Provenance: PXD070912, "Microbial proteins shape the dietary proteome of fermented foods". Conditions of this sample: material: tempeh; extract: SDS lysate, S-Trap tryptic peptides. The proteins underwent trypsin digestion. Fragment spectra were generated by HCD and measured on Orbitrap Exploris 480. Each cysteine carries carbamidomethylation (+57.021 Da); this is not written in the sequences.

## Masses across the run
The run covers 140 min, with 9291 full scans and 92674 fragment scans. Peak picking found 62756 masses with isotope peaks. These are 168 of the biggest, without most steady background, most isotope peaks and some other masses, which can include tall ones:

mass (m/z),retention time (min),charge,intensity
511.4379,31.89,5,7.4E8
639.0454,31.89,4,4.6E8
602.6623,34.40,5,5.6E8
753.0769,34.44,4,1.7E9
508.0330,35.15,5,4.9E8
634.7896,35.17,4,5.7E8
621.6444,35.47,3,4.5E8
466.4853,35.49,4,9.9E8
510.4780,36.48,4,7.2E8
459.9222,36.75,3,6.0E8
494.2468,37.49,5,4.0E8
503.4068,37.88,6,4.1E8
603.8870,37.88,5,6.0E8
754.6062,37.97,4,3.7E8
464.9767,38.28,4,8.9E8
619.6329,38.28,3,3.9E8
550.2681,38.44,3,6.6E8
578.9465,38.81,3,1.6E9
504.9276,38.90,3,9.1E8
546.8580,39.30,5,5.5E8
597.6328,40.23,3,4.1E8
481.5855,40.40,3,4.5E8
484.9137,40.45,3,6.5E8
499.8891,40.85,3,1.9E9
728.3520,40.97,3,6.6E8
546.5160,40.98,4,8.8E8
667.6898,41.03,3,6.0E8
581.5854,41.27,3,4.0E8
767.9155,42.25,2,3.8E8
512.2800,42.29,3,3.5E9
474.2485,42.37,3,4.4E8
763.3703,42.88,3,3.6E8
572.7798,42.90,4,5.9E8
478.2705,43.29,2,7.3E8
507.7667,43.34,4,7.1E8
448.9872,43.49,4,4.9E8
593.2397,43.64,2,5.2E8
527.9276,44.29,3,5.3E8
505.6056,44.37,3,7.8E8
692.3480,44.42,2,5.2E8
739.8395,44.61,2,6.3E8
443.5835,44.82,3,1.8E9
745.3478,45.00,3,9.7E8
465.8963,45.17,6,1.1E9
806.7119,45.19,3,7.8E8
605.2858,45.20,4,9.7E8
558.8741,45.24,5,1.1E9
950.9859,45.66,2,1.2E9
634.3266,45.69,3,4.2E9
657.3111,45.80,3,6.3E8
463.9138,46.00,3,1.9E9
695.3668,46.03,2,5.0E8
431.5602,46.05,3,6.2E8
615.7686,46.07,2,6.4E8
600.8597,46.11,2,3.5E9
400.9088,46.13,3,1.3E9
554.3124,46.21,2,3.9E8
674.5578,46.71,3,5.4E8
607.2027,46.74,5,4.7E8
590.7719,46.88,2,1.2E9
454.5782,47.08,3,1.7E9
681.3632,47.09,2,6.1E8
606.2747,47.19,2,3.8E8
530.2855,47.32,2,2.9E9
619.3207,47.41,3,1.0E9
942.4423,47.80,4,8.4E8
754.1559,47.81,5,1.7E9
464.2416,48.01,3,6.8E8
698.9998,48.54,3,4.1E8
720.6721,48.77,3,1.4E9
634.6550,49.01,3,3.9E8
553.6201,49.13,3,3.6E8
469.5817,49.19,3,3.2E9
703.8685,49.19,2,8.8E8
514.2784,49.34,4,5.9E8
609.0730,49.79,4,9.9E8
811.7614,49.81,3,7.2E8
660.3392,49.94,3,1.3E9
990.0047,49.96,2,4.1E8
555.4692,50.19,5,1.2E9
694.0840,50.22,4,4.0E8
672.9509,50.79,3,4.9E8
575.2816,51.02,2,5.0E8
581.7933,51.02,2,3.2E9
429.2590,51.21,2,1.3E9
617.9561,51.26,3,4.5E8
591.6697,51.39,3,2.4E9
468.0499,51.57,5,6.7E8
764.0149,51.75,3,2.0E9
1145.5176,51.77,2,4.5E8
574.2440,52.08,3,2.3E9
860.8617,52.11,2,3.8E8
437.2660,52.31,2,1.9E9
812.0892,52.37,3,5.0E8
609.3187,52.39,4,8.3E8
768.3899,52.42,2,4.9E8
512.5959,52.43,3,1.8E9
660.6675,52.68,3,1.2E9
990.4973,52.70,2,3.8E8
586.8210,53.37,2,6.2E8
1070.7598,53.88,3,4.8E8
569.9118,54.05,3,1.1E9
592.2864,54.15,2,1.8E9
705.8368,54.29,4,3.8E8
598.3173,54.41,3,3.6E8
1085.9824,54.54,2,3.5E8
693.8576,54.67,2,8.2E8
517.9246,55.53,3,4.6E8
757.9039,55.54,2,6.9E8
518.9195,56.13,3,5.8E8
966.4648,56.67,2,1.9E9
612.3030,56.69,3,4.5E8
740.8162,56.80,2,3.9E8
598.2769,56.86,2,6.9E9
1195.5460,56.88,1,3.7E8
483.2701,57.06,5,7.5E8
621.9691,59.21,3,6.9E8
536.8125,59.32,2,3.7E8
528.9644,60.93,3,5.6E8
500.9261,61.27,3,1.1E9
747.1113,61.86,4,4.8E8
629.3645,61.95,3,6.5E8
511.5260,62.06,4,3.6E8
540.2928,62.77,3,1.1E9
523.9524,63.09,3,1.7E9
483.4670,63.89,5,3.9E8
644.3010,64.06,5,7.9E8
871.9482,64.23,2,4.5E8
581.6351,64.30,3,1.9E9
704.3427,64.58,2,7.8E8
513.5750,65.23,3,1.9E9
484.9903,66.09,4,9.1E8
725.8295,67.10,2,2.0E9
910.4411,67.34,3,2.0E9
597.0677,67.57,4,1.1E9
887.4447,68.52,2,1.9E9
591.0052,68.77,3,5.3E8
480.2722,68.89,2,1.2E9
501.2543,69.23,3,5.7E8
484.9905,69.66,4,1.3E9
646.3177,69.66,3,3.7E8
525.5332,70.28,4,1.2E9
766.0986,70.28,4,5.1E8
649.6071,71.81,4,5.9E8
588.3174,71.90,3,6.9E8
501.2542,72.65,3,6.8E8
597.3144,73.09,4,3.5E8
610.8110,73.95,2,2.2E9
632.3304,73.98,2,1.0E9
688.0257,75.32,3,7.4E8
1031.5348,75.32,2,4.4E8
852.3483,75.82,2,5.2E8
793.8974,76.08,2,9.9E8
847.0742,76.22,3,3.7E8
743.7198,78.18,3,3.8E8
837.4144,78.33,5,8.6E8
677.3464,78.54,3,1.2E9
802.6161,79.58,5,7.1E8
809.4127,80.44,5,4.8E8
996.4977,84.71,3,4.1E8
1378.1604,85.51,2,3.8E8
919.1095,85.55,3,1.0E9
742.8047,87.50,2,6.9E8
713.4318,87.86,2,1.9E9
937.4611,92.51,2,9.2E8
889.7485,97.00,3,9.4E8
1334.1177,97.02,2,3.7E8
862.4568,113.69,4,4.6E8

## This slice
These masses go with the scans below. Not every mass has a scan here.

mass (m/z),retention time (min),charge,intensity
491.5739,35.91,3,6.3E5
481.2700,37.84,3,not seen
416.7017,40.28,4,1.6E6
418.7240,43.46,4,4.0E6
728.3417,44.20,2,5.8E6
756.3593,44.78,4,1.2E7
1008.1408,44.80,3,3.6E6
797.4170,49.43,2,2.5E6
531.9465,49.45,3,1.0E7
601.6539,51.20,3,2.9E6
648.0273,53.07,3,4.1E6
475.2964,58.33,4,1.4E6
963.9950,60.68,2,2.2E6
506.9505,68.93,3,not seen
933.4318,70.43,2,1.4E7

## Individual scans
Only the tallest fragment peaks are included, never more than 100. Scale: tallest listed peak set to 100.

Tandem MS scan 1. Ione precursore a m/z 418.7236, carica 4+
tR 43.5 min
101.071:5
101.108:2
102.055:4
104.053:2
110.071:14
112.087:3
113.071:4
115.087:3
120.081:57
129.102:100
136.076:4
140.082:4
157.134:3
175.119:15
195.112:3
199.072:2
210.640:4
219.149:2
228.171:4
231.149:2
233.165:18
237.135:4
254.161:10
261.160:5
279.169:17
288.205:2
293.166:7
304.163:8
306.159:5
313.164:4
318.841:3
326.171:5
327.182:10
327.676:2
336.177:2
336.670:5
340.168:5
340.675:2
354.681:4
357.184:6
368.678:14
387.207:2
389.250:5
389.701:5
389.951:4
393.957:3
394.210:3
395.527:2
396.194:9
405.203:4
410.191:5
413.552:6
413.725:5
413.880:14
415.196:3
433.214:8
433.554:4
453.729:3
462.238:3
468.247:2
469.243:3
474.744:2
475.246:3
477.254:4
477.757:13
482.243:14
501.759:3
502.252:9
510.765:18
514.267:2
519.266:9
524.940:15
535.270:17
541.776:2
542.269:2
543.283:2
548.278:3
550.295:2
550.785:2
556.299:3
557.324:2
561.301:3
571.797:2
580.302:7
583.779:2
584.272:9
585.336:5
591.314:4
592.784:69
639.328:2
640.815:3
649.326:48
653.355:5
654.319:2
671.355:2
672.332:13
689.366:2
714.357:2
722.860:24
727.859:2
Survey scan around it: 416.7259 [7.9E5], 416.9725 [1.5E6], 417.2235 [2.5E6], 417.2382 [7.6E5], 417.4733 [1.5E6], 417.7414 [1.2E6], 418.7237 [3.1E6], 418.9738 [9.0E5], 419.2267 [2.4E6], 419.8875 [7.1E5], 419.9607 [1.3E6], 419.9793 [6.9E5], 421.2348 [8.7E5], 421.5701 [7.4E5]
ID: VKFLDDQNRHIMR
Conf.: very strong
Marked peaks: 101.071: immonium Q | 101.108: immonium K | 104.053: immonium M | 110.071: immonium H | 112.087: immonium R-NH3 | 120.081: immonium F | 175.119: y1 | 228.171: b2 | 233.165: FL-CO internal | 261.160: FL internal | 306.159: y2 | 318.841: y7 3+ | 357.184: y8 3+ | 393.957: y12 4+ | 394.210: y12 4+ isotope | 395.527: y9 3+ | 413.725: y6 2+ | 469.243: y7-NH3 2+ | 477.757: y7 2+ | 482.243: y11 3+ | 524.940: y12 3+ | 535.270: y8 2+ | 556.299: y4 | 583.779: y9-H2O 2+ | 584.272: y9-NH3 2+ | 585.336: b5-H2O | 592.784: y9 2+ | 640.815: y10-NH3 2+ | 649.326: y10 2+ | 722.860: y11 2+

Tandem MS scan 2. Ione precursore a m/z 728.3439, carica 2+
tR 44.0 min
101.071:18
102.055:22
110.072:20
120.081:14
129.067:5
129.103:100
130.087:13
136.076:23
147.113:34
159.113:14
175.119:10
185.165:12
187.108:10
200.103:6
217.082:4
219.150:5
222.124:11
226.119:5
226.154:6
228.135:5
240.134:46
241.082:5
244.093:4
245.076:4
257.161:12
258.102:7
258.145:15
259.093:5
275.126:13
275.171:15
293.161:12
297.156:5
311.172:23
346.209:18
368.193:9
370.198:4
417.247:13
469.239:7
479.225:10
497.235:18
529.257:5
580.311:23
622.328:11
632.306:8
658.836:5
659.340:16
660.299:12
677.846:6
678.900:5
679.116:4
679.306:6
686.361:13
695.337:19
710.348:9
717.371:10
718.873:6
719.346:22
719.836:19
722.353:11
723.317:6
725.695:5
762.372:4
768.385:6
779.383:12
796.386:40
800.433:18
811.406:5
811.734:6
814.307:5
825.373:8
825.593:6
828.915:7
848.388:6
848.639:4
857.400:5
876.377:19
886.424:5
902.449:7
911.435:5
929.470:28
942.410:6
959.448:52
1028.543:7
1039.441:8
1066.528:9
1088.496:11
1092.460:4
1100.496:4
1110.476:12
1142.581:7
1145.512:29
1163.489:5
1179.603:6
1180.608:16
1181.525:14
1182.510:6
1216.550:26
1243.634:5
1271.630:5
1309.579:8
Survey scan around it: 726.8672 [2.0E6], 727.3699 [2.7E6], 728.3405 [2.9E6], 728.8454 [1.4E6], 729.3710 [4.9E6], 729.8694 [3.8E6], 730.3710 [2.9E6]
ID: [Gln->pyro-Glu]-QKAGEYTDYAAQK
Conf.: very strong
Marked peaks: 101.071: immonium Q | 102.055: immonium E | 129.067: AG internal | 129.103: y1-H2O | 130.087: y1-NH3 | 136.076: immonium Y | 147.113: y1 | 200.103: AQ internal | 217.082: TD internal | 222.124: b2-H2O | 240.134: b2 | 257.161: y2-H2O | 258.145: y2-NH3 | 275.171: y2 | 293.161: b3-H2O | 311.172: b3 | 346.209: y3 | 368.193: b4 | 417.247: y4 | 469.239: a5 | 479.225: b5-H2O | 497.235: b5 | 580.311: y5 | 632.306: a6 | 660.299: b6 | 695.337: y6 | 719.836: p-NH3 2+ | 796.386: y7 | 876.377: b8 | 959.448: y8 | 1039.441: b9 | 1088.496: y9 | 1092.460: b10-H2O | 1110.476: b10 | 1145.512: y10 | 1216.550: y11 | 1309.579: b12

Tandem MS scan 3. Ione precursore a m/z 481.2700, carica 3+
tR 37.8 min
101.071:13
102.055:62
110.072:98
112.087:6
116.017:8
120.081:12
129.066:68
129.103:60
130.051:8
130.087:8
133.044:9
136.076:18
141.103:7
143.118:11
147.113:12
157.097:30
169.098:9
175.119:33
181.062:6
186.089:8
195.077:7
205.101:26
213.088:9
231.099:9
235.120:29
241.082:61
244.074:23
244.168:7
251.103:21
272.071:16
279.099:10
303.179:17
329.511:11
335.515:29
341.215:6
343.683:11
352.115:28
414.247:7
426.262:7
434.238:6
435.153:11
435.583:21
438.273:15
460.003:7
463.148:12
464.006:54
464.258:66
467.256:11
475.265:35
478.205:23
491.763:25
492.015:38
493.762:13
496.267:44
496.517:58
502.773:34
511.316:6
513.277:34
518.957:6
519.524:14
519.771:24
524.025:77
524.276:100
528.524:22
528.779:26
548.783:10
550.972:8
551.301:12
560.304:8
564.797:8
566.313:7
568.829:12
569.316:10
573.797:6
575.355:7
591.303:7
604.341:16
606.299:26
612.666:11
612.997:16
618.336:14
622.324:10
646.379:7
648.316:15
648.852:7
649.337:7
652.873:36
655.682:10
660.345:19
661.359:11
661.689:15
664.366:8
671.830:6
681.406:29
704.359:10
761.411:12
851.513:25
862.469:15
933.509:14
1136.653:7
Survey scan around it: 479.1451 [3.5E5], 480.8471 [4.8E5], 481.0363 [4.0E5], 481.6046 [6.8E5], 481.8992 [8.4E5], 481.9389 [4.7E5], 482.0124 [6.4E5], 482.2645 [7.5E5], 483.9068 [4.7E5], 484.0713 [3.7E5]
ID: HPADGIGISRPPPK
Conf.: very strong
Marked peaks: 110.072: immonium H | 112.087: immonium R-NH3 | 129.103: y1-H2O | 130.087: y1-NH3 | 147.113: y1 | 235.120: b2 | 244.168: y2 | 341.215: y3 | 414.247: GISR internal | 426.262: y8 2+ | 435.583: y13 3+ | 438.273: y4 | 475.265: p-H2O 3+ | 478.205: b5 | 493.762: b10-H2O 2+ | 502.773: b10 2+ | 511.316: y10 2+ | 551.301: b11 2+ | 560.304: y11-NH3 2+ | 568.829: y11 2+ | 591.303: b12-NH3 2+ | 604.341: y12 2+ | 648.316: b7 | 652.873: y13 2+ | 664.366: y6-NH3 | 681.406: y6 | 761.411: b8 | 851.513: y8 | 1136.653: y11

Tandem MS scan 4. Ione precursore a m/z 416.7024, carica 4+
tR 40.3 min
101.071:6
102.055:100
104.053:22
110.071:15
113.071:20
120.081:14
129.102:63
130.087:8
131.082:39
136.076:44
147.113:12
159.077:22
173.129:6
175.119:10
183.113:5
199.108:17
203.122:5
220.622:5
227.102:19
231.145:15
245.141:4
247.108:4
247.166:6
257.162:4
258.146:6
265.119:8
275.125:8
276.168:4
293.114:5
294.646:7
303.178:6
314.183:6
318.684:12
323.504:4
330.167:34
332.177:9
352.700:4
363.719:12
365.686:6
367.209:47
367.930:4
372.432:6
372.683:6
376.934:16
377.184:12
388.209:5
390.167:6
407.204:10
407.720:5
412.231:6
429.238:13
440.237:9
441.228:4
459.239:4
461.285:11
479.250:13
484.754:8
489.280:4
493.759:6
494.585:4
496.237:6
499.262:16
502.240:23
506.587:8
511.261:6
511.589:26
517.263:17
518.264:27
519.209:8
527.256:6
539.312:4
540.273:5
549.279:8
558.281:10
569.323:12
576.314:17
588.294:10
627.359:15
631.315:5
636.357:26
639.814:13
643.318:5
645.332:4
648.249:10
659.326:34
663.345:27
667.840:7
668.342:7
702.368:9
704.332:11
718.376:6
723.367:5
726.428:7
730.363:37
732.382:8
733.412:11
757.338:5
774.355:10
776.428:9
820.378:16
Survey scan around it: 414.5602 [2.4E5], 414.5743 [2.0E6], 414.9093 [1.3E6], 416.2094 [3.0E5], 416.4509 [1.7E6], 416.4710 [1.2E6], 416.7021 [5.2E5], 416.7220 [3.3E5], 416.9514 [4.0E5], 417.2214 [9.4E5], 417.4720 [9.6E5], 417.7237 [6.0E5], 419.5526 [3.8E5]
ID: GTPEYEEMVKSHQK as its M+1 isotope
Conf.: very strong
Marked peaks: 101.071: immonium Q | 102.055: immonium E | 104.053: immonium M | 110.071: immonium H | 129.102: y1-H2O | 130.087: y1-NH3 | 131.082: a2 | 136.076: immonium Y | 147.113: y1 | 159.077: b2 | 257.162: y2-H2O | 258.146: y2-NH3 | 314.183: y5 2+ | 363.719: y6 2+ | 376.934: y12 4+ | 377.184: y12 4+ isotope | 390.167: PEY internal | 412.231: y3 | 429.238: y7 2+ | 484.754: y8-H2O 2+ | 493.759: y8 2+ | 499.262: y4 | 502.240: y12 3+ | 519.209: PEYE internal | 549.279: y9-H2O 2+ | 558.281: y9 2+ | 627.359: y5 | 639.814: y10 2+ | 648.249: PEYEE internal | 704.332: y11 2+ | 726.428: y6

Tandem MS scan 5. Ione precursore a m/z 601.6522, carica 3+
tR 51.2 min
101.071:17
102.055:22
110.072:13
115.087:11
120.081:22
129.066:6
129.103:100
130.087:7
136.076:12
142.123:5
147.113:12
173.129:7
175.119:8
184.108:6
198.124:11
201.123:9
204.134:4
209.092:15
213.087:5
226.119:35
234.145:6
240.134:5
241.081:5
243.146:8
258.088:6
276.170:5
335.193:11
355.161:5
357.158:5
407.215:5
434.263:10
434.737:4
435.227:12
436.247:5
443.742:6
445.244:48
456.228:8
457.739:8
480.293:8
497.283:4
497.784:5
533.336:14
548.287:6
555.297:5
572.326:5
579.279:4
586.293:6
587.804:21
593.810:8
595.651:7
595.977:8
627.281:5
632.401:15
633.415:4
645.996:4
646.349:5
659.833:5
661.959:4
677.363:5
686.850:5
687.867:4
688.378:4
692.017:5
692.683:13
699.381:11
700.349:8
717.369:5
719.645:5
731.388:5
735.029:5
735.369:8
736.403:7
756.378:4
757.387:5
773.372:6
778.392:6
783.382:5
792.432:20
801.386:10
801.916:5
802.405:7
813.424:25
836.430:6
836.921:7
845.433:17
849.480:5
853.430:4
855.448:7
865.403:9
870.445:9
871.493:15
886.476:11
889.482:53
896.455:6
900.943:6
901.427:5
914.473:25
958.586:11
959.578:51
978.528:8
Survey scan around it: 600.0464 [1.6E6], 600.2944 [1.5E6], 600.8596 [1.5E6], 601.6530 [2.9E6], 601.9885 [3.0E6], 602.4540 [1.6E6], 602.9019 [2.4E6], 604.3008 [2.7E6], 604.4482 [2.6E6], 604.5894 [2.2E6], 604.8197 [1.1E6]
ID: ISNRLDNTPCVVVTSK
Conf.: very strong
Marked peaks: 129.103: y1-H2O | 130.087: y1-NH3 | 147.113: y1 | 173.129: a2 | 201.123: b2 | 234.145: y2 | 335.193: y3 | 357.158: PCV internal | 407.215: b7 2+ | 434.263: y4 | 445.244: y8 2+ | 456.228: PCVV internal | 457.739: b8 2+ | 533.336: y5 | 555.297: PCVVV internal | 595.651: p-H2O 3+ | 595.977: p-NH3 3+ | 632.401: y6 | 699.381: b6 | 792.432: y7 | 801.916: y14 2+ | 813.424: b7 | 836.430: y15-H2O 2+ | 836.921: y15-NH3 2+ | 845.433: y15 2+ | 886.476: a8 | 889.482: y8 | 896.455: b8-H2O | 914.473: b8

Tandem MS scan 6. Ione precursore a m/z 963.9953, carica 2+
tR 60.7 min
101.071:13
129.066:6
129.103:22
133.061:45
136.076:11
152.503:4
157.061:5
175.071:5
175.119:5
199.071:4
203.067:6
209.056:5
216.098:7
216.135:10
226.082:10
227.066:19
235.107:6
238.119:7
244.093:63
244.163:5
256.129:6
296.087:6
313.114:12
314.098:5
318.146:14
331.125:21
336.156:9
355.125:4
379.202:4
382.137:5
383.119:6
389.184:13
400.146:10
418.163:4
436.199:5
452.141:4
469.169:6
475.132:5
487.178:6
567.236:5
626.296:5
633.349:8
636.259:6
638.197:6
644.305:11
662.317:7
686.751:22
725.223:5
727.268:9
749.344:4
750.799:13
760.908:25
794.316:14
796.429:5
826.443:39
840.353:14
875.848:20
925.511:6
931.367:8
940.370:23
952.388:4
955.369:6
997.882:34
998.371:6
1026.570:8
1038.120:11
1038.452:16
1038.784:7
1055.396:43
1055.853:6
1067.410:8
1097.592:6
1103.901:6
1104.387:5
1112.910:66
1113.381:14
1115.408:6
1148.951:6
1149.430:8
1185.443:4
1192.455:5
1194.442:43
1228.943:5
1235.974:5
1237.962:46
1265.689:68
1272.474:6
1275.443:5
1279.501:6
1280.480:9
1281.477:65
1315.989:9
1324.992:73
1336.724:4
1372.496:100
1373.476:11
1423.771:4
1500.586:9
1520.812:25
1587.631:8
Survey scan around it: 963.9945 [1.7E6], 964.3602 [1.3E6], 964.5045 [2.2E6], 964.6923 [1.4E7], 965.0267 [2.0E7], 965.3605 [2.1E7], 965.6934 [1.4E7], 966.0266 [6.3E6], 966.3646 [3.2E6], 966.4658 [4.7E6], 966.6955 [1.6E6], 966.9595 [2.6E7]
ID: SFTAPSAPAATVPQSAQAPK
Conf.: very strong
Marked peaks: 101.071: immonium Q | 129.103: y1-H2O | 235.107: b2 | 244.163: y2 | 318.146: b3-H2O | 336.156: b3 | 389.184: b4-H2O | 633.349: y13 2+ | 644.305: b7-H2O | 662.317: b7 | 760.908: y16 2+ | 796.429: y17 2+ | 826.443: y8 | 925.511: y9 | 1026.570: y10 | 1097.592: y11 | 1265.689: y13 | 1336.724: y14 | 1423.771: y15 | 1520.812: y16

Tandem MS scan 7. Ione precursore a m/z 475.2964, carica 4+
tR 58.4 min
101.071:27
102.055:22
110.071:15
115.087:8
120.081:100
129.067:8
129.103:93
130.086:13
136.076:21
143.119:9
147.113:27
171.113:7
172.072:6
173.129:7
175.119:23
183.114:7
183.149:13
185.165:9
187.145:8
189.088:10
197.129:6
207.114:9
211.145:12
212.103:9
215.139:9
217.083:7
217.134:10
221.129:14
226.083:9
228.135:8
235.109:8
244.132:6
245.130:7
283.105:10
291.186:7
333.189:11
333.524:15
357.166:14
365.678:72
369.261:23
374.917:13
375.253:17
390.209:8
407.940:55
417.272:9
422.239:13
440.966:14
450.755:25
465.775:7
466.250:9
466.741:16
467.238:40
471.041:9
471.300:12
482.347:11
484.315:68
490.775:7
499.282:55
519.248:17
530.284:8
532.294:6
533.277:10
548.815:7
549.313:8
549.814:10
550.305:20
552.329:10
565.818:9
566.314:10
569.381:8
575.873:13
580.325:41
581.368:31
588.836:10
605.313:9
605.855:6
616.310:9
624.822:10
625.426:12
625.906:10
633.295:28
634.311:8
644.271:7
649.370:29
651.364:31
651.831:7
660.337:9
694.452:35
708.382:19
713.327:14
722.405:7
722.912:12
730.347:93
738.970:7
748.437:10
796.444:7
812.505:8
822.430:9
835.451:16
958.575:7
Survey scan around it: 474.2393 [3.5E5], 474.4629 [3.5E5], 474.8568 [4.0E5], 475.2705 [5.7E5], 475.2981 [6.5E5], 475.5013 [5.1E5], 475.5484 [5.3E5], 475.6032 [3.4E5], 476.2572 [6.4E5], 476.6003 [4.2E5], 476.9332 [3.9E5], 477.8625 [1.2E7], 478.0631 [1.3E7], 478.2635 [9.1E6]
ID: RLVLSKNKPLVVQFQK as its M+1 isotope
Conf.: strong
Marked peaks: 101.071: immonium Q | 120.081: immonium F | 129.103: y1-H2O | 130.086: y1-NH3 | 147.113: y1 | 369.261: b3 | 422.239: y3 | 482.347: b4 | 533.277: y4-NH3 | 550.305: y4 | 569.381: b5 | 649.370: y5 | 748.437: y6 | 958.575: y8

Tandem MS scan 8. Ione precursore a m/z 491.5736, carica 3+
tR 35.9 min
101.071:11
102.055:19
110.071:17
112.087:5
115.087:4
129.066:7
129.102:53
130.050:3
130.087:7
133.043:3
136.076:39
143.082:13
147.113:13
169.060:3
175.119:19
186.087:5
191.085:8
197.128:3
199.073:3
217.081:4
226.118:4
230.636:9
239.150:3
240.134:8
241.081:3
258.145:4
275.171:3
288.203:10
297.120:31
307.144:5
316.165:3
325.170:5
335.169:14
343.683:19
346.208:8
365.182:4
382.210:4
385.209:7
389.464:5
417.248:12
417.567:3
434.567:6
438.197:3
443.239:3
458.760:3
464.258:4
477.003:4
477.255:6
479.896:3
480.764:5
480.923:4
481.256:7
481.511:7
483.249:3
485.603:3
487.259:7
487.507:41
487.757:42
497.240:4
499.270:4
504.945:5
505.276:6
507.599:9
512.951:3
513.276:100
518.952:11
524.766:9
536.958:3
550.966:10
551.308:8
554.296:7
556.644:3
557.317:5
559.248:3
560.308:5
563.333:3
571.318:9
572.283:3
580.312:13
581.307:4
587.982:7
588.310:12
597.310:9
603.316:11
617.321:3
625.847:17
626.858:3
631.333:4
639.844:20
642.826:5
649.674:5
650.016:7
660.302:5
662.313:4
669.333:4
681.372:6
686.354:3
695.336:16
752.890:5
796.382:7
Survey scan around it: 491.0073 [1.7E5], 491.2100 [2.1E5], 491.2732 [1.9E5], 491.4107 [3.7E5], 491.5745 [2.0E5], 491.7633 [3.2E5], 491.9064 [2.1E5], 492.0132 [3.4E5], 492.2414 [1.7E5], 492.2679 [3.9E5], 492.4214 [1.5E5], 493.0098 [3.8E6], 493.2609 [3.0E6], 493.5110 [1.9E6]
Relative to scan 2, the neutral mass is about 17.03 Da heavier. Recurring here: scan 2's y1, y2, y3, y4, y5, y6 and y7.
ID: QKAGEYTDYAAQK
Conf.: very strong
Marked peaks: 101.071: a1 | 102.055: immonium E | 129.102: y1-H2O | 130.087: y1-NH3 | 136.076: immonium Y | 147.113: y1 | 239.150: b2-H2O | 240.134: b2-NH3 | 258.145: y2-NH3 | 275.171: y2 | 346.208: y3 | 417.248: y4 | 438.197: b8-H2O 2+ | 497.240: b5-NH3 | 580.312: y5 | 660.302: b6-NH3 | 695.336: y6 | 796.382: y7

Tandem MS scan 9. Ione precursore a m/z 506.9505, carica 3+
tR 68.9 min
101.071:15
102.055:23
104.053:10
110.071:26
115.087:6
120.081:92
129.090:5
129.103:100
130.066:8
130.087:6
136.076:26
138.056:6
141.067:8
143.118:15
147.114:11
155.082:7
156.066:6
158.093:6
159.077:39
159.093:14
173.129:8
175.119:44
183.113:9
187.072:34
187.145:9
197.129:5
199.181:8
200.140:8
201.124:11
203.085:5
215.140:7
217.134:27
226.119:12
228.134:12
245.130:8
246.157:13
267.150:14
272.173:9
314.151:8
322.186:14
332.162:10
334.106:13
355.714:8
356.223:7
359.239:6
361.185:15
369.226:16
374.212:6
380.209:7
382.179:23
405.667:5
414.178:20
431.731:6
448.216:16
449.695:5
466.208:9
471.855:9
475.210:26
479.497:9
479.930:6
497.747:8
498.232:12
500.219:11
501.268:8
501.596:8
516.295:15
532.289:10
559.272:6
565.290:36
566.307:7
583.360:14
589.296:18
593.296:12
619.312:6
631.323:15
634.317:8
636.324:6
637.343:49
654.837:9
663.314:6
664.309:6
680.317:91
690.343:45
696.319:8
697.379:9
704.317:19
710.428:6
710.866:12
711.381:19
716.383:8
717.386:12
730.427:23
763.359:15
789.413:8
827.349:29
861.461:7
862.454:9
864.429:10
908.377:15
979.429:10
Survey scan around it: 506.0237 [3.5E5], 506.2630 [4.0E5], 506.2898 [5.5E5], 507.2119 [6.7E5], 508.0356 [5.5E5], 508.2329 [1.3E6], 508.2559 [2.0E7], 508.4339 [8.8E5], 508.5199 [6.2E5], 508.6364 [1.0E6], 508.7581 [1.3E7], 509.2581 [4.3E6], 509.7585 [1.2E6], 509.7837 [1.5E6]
ID: KGVAINFVTLDDAR
Conf.: very strong
Marked peaks: 120.081: immonium F | 158.093: y1-NH3 | 175.119: y1 | 228.134: GVA internal | 246.157: y2 | 361.185: y3 | 501.268: p-NH3 3+ | 583.360: b6 | 589.296: y5 | 637.343: b12 2+ | 690.343: y6 | 730.427: b7 | 789.413: y7

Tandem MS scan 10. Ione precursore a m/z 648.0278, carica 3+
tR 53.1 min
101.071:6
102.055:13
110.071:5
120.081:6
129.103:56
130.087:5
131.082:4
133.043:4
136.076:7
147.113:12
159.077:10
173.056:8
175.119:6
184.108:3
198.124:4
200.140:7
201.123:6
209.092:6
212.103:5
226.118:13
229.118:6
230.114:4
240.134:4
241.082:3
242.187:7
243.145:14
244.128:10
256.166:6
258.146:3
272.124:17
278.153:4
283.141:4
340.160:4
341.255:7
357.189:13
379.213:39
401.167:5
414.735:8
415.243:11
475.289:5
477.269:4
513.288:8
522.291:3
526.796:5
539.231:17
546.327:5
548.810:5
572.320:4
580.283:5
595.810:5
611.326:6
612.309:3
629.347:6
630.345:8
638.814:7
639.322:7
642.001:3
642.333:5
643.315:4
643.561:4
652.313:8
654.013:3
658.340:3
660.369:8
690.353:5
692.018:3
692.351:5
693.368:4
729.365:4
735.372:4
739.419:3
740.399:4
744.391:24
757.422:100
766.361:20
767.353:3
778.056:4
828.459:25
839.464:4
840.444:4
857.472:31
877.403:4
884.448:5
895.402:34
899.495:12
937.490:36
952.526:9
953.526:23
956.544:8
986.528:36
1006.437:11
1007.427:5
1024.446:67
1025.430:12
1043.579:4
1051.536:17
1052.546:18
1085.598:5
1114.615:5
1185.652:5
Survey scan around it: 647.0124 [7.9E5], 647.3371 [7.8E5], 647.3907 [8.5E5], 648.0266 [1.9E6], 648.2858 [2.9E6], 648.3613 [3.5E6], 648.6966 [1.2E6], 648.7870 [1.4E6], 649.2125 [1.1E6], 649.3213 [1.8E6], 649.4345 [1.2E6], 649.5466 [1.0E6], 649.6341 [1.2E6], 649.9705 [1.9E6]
ID: AKVATGTDIVSAAPNASLQK
Conf.: very strong
Marked peaks: 101.071: immonium Q | 129.103: y1-H2O | 130.087: y1-NH3 | 147.113: y1 | 200.140: b2 | 212.103: ATG-H2O internal | 230.114: ATG internal | 240.134: AAP internal | 258.146: y2-NH3 | 283.141: APN internal | 379.213: y7 2+ | 414.735: y8 2+ | 475.289: y4 | 513.288: b11-H2O 2+ | 522.291: b11 2+ | 546.327: y5 | 548.810: b12-H2O 2+ | 660.369: y6 | 739.419: y7-H2O | 740.399: y7-NH3 | 744.391: b8 | 757.422: y7 | 828.459: y8 | 839.464: b9-H2O | 840.444: b9-NH3 | 857.472: b9 | 899.495: y9 | 956.544: b10 | 986.528: y10 | 1043.579: b11 | 1085.598: y11 | 1114.615: b12 | 1185.652: b13

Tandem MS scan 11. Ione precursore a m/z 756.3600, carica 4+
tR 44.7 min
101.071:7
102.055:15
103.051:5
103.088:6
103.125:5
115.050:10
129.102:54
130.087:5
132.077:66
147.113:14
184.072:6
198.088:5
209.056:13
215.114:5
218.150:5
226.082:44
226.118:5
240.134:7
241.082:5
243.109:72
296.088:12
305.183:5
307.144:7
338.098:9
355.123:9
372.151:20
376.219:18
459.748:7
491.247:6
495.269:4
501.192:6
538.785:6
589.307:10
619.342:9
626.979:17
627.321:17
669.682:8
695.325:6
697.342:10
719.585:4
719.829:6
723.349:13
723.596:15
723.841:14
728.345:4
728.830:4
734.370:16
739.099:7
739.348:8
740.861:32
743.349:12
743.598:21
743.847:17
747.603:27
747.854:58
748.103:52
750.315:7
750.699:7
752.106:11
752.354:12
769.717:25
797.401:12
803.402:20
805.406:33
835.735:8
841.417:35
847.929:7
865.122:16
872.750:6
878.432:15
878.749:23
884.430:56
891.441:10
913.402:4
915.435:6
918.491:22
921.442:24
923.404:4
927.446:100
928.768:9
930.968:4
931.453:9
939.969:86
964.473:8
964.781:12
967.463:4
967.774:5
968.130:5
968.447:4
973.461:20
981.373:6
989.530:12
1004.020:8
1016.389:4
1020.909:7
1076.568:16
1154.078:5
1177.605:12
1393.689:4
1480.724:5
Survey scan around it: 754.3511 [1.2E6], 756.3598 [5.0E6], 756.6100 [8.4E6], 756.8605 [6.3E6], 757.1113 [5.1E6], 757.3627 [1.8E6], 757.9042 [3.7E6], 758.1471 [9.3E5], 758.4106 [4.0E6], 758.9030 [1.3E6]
ID: NQEENTGNEKPSTISSETSALADKDASAK
Conf.: very strong
Marked peaks: 101.071: immonium Q | 102.055: immonium E | 129.102: y1-H2O | 130.087: y1-NH3 | 147.113: y1 | 215.114: a2 | 218.150: y2 | 226.082: b2-NH3 | 243.109: b2 | 305.183: y3 | 355.123: b3-NH3 | 372.151: b3 | 376.219: y4 | 459.748: y9 2+ | 491.247: y5 | 495.269: y10 2+ | 501.192: b4 | 538.785: y11 2+ | 589.307: y12 2+ | 619.342: y6 | 626.979: y19 3+ | 669.682: y20 3+ | 697.342: y14 2+ | 734.370: y7 | 740.861: y15 2+ | 750.699: y22 3+ | 752.106: p-NH3 4+ | 752.354: p-NH3 4+ isotope | 769.717: y23 3+ | 797.401: y16 2+ | 803.402: y24 3+ | 805.406: y8 | 841.417: y25 3+ | 847.929: y17 2+ | 884.430: y26 3+ | 891.441: y18 2+ | 918.491: y9 | 923.404: b17 2+ | 927.446: y27 3+ | 930.968: y19-H2O 2+ | 931.453: y19-NH3 2+ | 939.969: y19 2+ | 989.530: y10 | 1004.020: y20 2+ | 1016.389: b9 | 1076.568: y11 | 1154.078: y23 2+ | 1177.605: y12 | 1393.689: y14 | 1480.724: y15

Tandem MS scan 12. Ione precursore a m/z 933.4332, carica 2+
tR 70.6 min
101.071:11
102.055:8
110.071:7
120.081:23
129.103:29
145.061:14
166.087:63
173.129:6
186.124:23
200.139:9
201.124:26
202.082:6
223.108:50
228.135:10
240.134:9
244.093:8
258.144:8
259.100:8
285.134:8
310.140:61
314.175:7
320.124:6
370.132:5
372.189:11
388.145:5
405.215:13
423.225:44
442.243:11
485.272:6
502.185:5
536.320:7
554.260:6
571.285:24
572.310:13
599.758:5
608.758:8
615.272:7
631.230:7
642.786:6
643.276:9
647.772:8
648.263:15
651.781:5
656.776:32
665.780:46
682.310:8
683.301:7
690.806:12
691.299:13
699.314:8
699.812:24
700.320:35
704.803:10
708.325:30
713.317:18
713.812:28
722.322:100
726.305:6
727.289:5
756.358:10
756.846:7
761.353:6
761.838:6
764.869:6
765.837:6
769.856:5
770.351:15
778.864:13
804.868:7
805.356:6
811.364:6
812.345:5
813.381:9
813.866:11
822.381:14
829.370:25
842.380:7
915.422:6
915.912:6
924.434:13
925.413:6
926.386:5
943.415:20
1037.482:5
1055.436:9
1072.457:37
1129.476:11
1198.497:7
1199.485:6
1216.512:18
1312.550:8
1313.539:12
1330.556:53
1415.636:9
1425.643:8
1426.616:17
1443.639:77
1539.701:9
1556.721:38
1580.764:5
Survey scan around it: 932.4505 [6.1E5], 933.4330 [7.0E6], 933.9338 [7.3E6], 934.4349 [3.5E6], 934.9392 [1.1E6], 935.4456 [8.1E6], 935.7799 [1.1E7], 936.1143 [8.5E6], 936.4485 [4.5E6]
ID: GKQQEEENEGSNILSGF
Conf.: very strong
Marked peaks: 101.071: immonium Q | 102.055: immonium E | 120.081: immonium F | 145.061: GS internal | 166.087: y1 | 173.129: LS-CO internal | 186.124: b2 | 200.139: NI-CO internal | 201.124: LS internal | 202.082: SN internal | 223.108: y2 | 228.135: NI internal | 240.134: LSG-H2O internal | 244.093: EN internal | 258.144: LSG internal | 310.140: y3 | 372.189: GSNI internal | 388.145: NEGS internal | 405.215: y4-H2O | 423.225: y4 | 442.243: b4 | 554.260: b5-NH3 | 571.285: b5 | 599.758: b11-H2O 2+ | 608.758: b11 2+ | 656.776: b12-H2O 2+ | 665.780: b12 2+ | 682.310: b6-H2O | 683.301: b6-NH3 | 700.320: b6 | 713.317: b13-H2O 2+ | 713.812: b13-NH3 2+ | 722.322: b13 2+ | 769.856: b14-H2O 2+ | 770.351: b14-NH3 2+ | 778.864: b14 2+ | 811.364: b7-H2O | 812.345: b7-NH3 | 813.381: b15-H2O 2+ | 813.866: b15-NH3 2+ | 822.381: b15 2+ | 829.370: b7 | 842.380: b16-NH3 2+ | 915.422: a8 | 924.434: p-H2O 2+ | 926.386: b8-NH3 | 943.415: b8 | 1055.436: b9-NH3 | 1072.457: b9 | 1129.476: b10 | 1198.497: b11-H2O | 1199.485: b11-NH3 | 1216.512: b11 | 1312.550: b12-H2O | 1330.556: b12 | 1415.636: a13 | 1426.616: b13-NH3 | 1443.639: b13 | 1539.701: b14-NH3 | 1556.721: b14

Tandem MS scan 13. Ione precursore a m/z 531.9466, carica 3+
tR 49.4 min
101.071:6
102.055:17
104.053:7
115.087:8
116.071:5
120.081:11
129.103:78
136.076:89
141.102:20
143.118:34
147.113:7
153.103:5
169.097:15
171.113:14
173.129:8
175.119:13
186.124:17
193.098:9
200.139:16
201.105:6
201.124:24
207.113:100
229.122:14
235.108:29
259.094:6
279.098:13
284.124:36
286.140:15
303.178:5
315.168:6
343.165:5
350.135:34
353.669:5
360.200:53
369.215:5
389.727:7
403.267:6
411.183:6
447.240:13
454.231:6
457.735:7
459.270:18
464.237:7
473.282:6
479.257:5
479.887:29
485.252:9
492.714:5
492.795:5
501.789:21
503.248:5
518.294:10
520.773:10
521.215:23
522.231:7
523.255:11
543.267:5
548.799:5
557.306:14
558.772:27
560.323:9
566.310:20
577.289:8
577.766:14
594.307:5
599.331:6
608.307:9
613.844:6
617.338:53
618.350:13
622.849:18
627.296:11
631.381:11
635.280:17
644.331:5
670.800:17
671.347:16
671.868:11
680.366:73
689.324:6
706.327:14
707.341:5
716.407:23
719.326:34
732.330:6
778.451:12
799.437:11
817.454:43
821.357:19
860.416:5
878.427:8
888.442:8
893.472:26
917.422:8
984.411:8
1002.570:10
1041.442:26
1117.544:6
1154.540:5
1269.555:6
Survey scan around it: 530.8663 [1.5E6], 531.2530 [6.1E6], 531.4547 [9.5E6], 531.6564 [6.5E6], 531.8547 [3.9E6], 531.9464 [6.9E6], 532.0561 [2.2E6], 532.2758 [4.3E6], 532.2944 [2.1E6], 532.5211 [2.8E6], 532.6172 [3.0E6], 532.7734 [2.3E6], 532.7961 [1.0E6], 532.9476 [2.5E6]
ID: AYDLEGKTVGTVGAGR
Conf.: very strong
Marked peaks: 102.055: immonium E | 136.076: immonium Y | 173.129: TV-CO internal | 175.119: y1 | 186.124: GK internal | 201.124: TV internal | 207.113: a2 | 235.108: b2 | 279.098: YD internal | 303.178: y3 | 315.168: EGK internal | 350.135: b3 | 360.200: y4 | 459.270: y5 | 473.282: y10 2+ | 501.789: y11 2+ | 557.306: y12-H2O 2+ | 566.310: y12 2+ | 599.331: y7-H2O | 613.844: y13-H2O 2+ | 617.338: y7 | 622.849: y13 2+ | 680.366: y14 2+ | 716.407: y8 | 799.437: y9-H2O | 817.454: y9 | 860.416: b8-H2O | 878.427: b8 | 1002.570: y11 | 1117.544: b11-H2O
Probably mixed in: AKTSDAKDPMAVPADLGYDENCKR, charge 5, m/z 531.25; its peaks: 200.139: b2 | 503.248: b5 | 577.289: y4 | 706.327: y5 | 821.357: y6 | 1041.442: y8 | 1269.555: y10

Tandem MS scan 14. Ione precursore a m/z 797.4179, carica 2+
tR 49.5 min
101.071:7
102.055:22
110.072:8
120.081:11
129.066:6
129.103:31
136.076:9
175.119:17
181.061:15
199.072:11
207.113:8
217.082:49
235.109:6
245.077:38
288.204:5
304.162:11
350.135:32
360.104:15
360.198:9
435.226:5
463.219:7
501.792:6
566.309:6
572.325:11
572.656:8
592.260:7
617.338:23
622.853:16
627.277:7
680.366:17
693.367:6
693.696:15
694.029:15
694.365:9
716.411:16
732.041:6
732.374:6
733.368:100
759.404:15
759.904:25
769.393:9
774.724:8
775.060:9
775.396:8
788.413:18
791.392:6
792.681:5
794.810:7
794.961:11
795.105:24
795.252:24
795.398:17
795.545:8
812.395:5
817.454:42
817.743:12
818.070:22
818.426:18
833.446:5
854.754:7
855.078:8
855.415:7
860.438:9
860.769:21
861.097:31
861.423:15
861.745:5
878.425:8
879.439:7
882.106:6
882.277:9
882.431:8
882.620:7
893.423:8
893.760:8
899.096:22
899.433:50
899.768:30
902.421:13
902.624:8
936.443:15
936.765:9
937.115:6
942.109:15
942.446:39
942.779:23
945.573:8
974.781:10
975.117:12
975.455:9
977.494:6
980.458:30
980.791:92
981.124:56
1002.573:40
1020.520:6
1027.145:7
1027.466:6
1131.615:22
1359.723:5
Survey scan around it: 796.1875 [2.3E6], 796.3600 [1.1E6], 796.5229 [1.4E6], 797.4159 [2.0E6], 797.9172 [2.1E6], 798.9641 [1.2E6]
The same neutral mass as scan 13, in a different charge state and at about the same time. The peaks in common include that scan's y7, y8, y9, y11, y11 2+, y12 2+, y13 2+ and y14 2+.
ID: AYDLEGKTVGTVGAGR
Conf.: very strong
Marked peaks: 102.055: immonium E | 136.076: immonium Y | 175.119: y1 | 207.113: a2 | 235.109: b2 | 350.135: b3 | 360.198: y4 | 435.226: a4 | 463.219: b4 | 501.792: y11 2+ | 566.309: y12 2+ | 592.260: b5 | 617.338: y7 | 622.853: y13 2+ | 680.366: y14 2+ | 716.411: y8 | 788.413: p-H2O 2+ | 817.454: y9 | 878.425: b8 | 977.494: b9 | 1002.573: y11 | 1131.615: y12 | 1359.723: y14

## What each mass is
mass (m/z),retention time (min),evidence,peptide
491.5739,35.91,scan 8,QKAGEYTDYAAQK
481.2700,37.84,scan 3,HPADGIGISRPPPK
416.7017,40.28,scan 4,GTPEYEEMVKSHQK as its M+1 isotope
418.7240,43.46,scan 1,VKFLDDQNRHIMR
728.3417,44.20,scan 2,[Gln->pyro-Glu]-QKAGEYTDYAAQK
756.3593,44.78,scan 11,NQEENTGNEKPSTISSETSALADKDASAK
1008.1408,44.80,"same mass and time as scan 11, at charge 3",NQEENTGNEKPSTISSETSALADKDASAK
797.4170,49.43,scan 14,AYDLEGKTVGTVGAGR
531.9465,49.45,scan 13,AYDLEGKTVGTVGAGR
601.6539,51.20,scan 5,ISNRLDNTPCVVVTSK
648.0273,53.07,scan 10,AKVATGTDIVSAAPNASLQK
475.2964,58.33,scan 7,RLVLSKNKPLVVQFQK as its M+1 isotope
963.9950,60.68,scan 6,SFTAPSAPAATVPQSAQAPK
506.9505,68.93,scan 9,KGVAINFVTLDDAR
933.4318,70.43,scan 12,GKQQEEENEGSNILSGF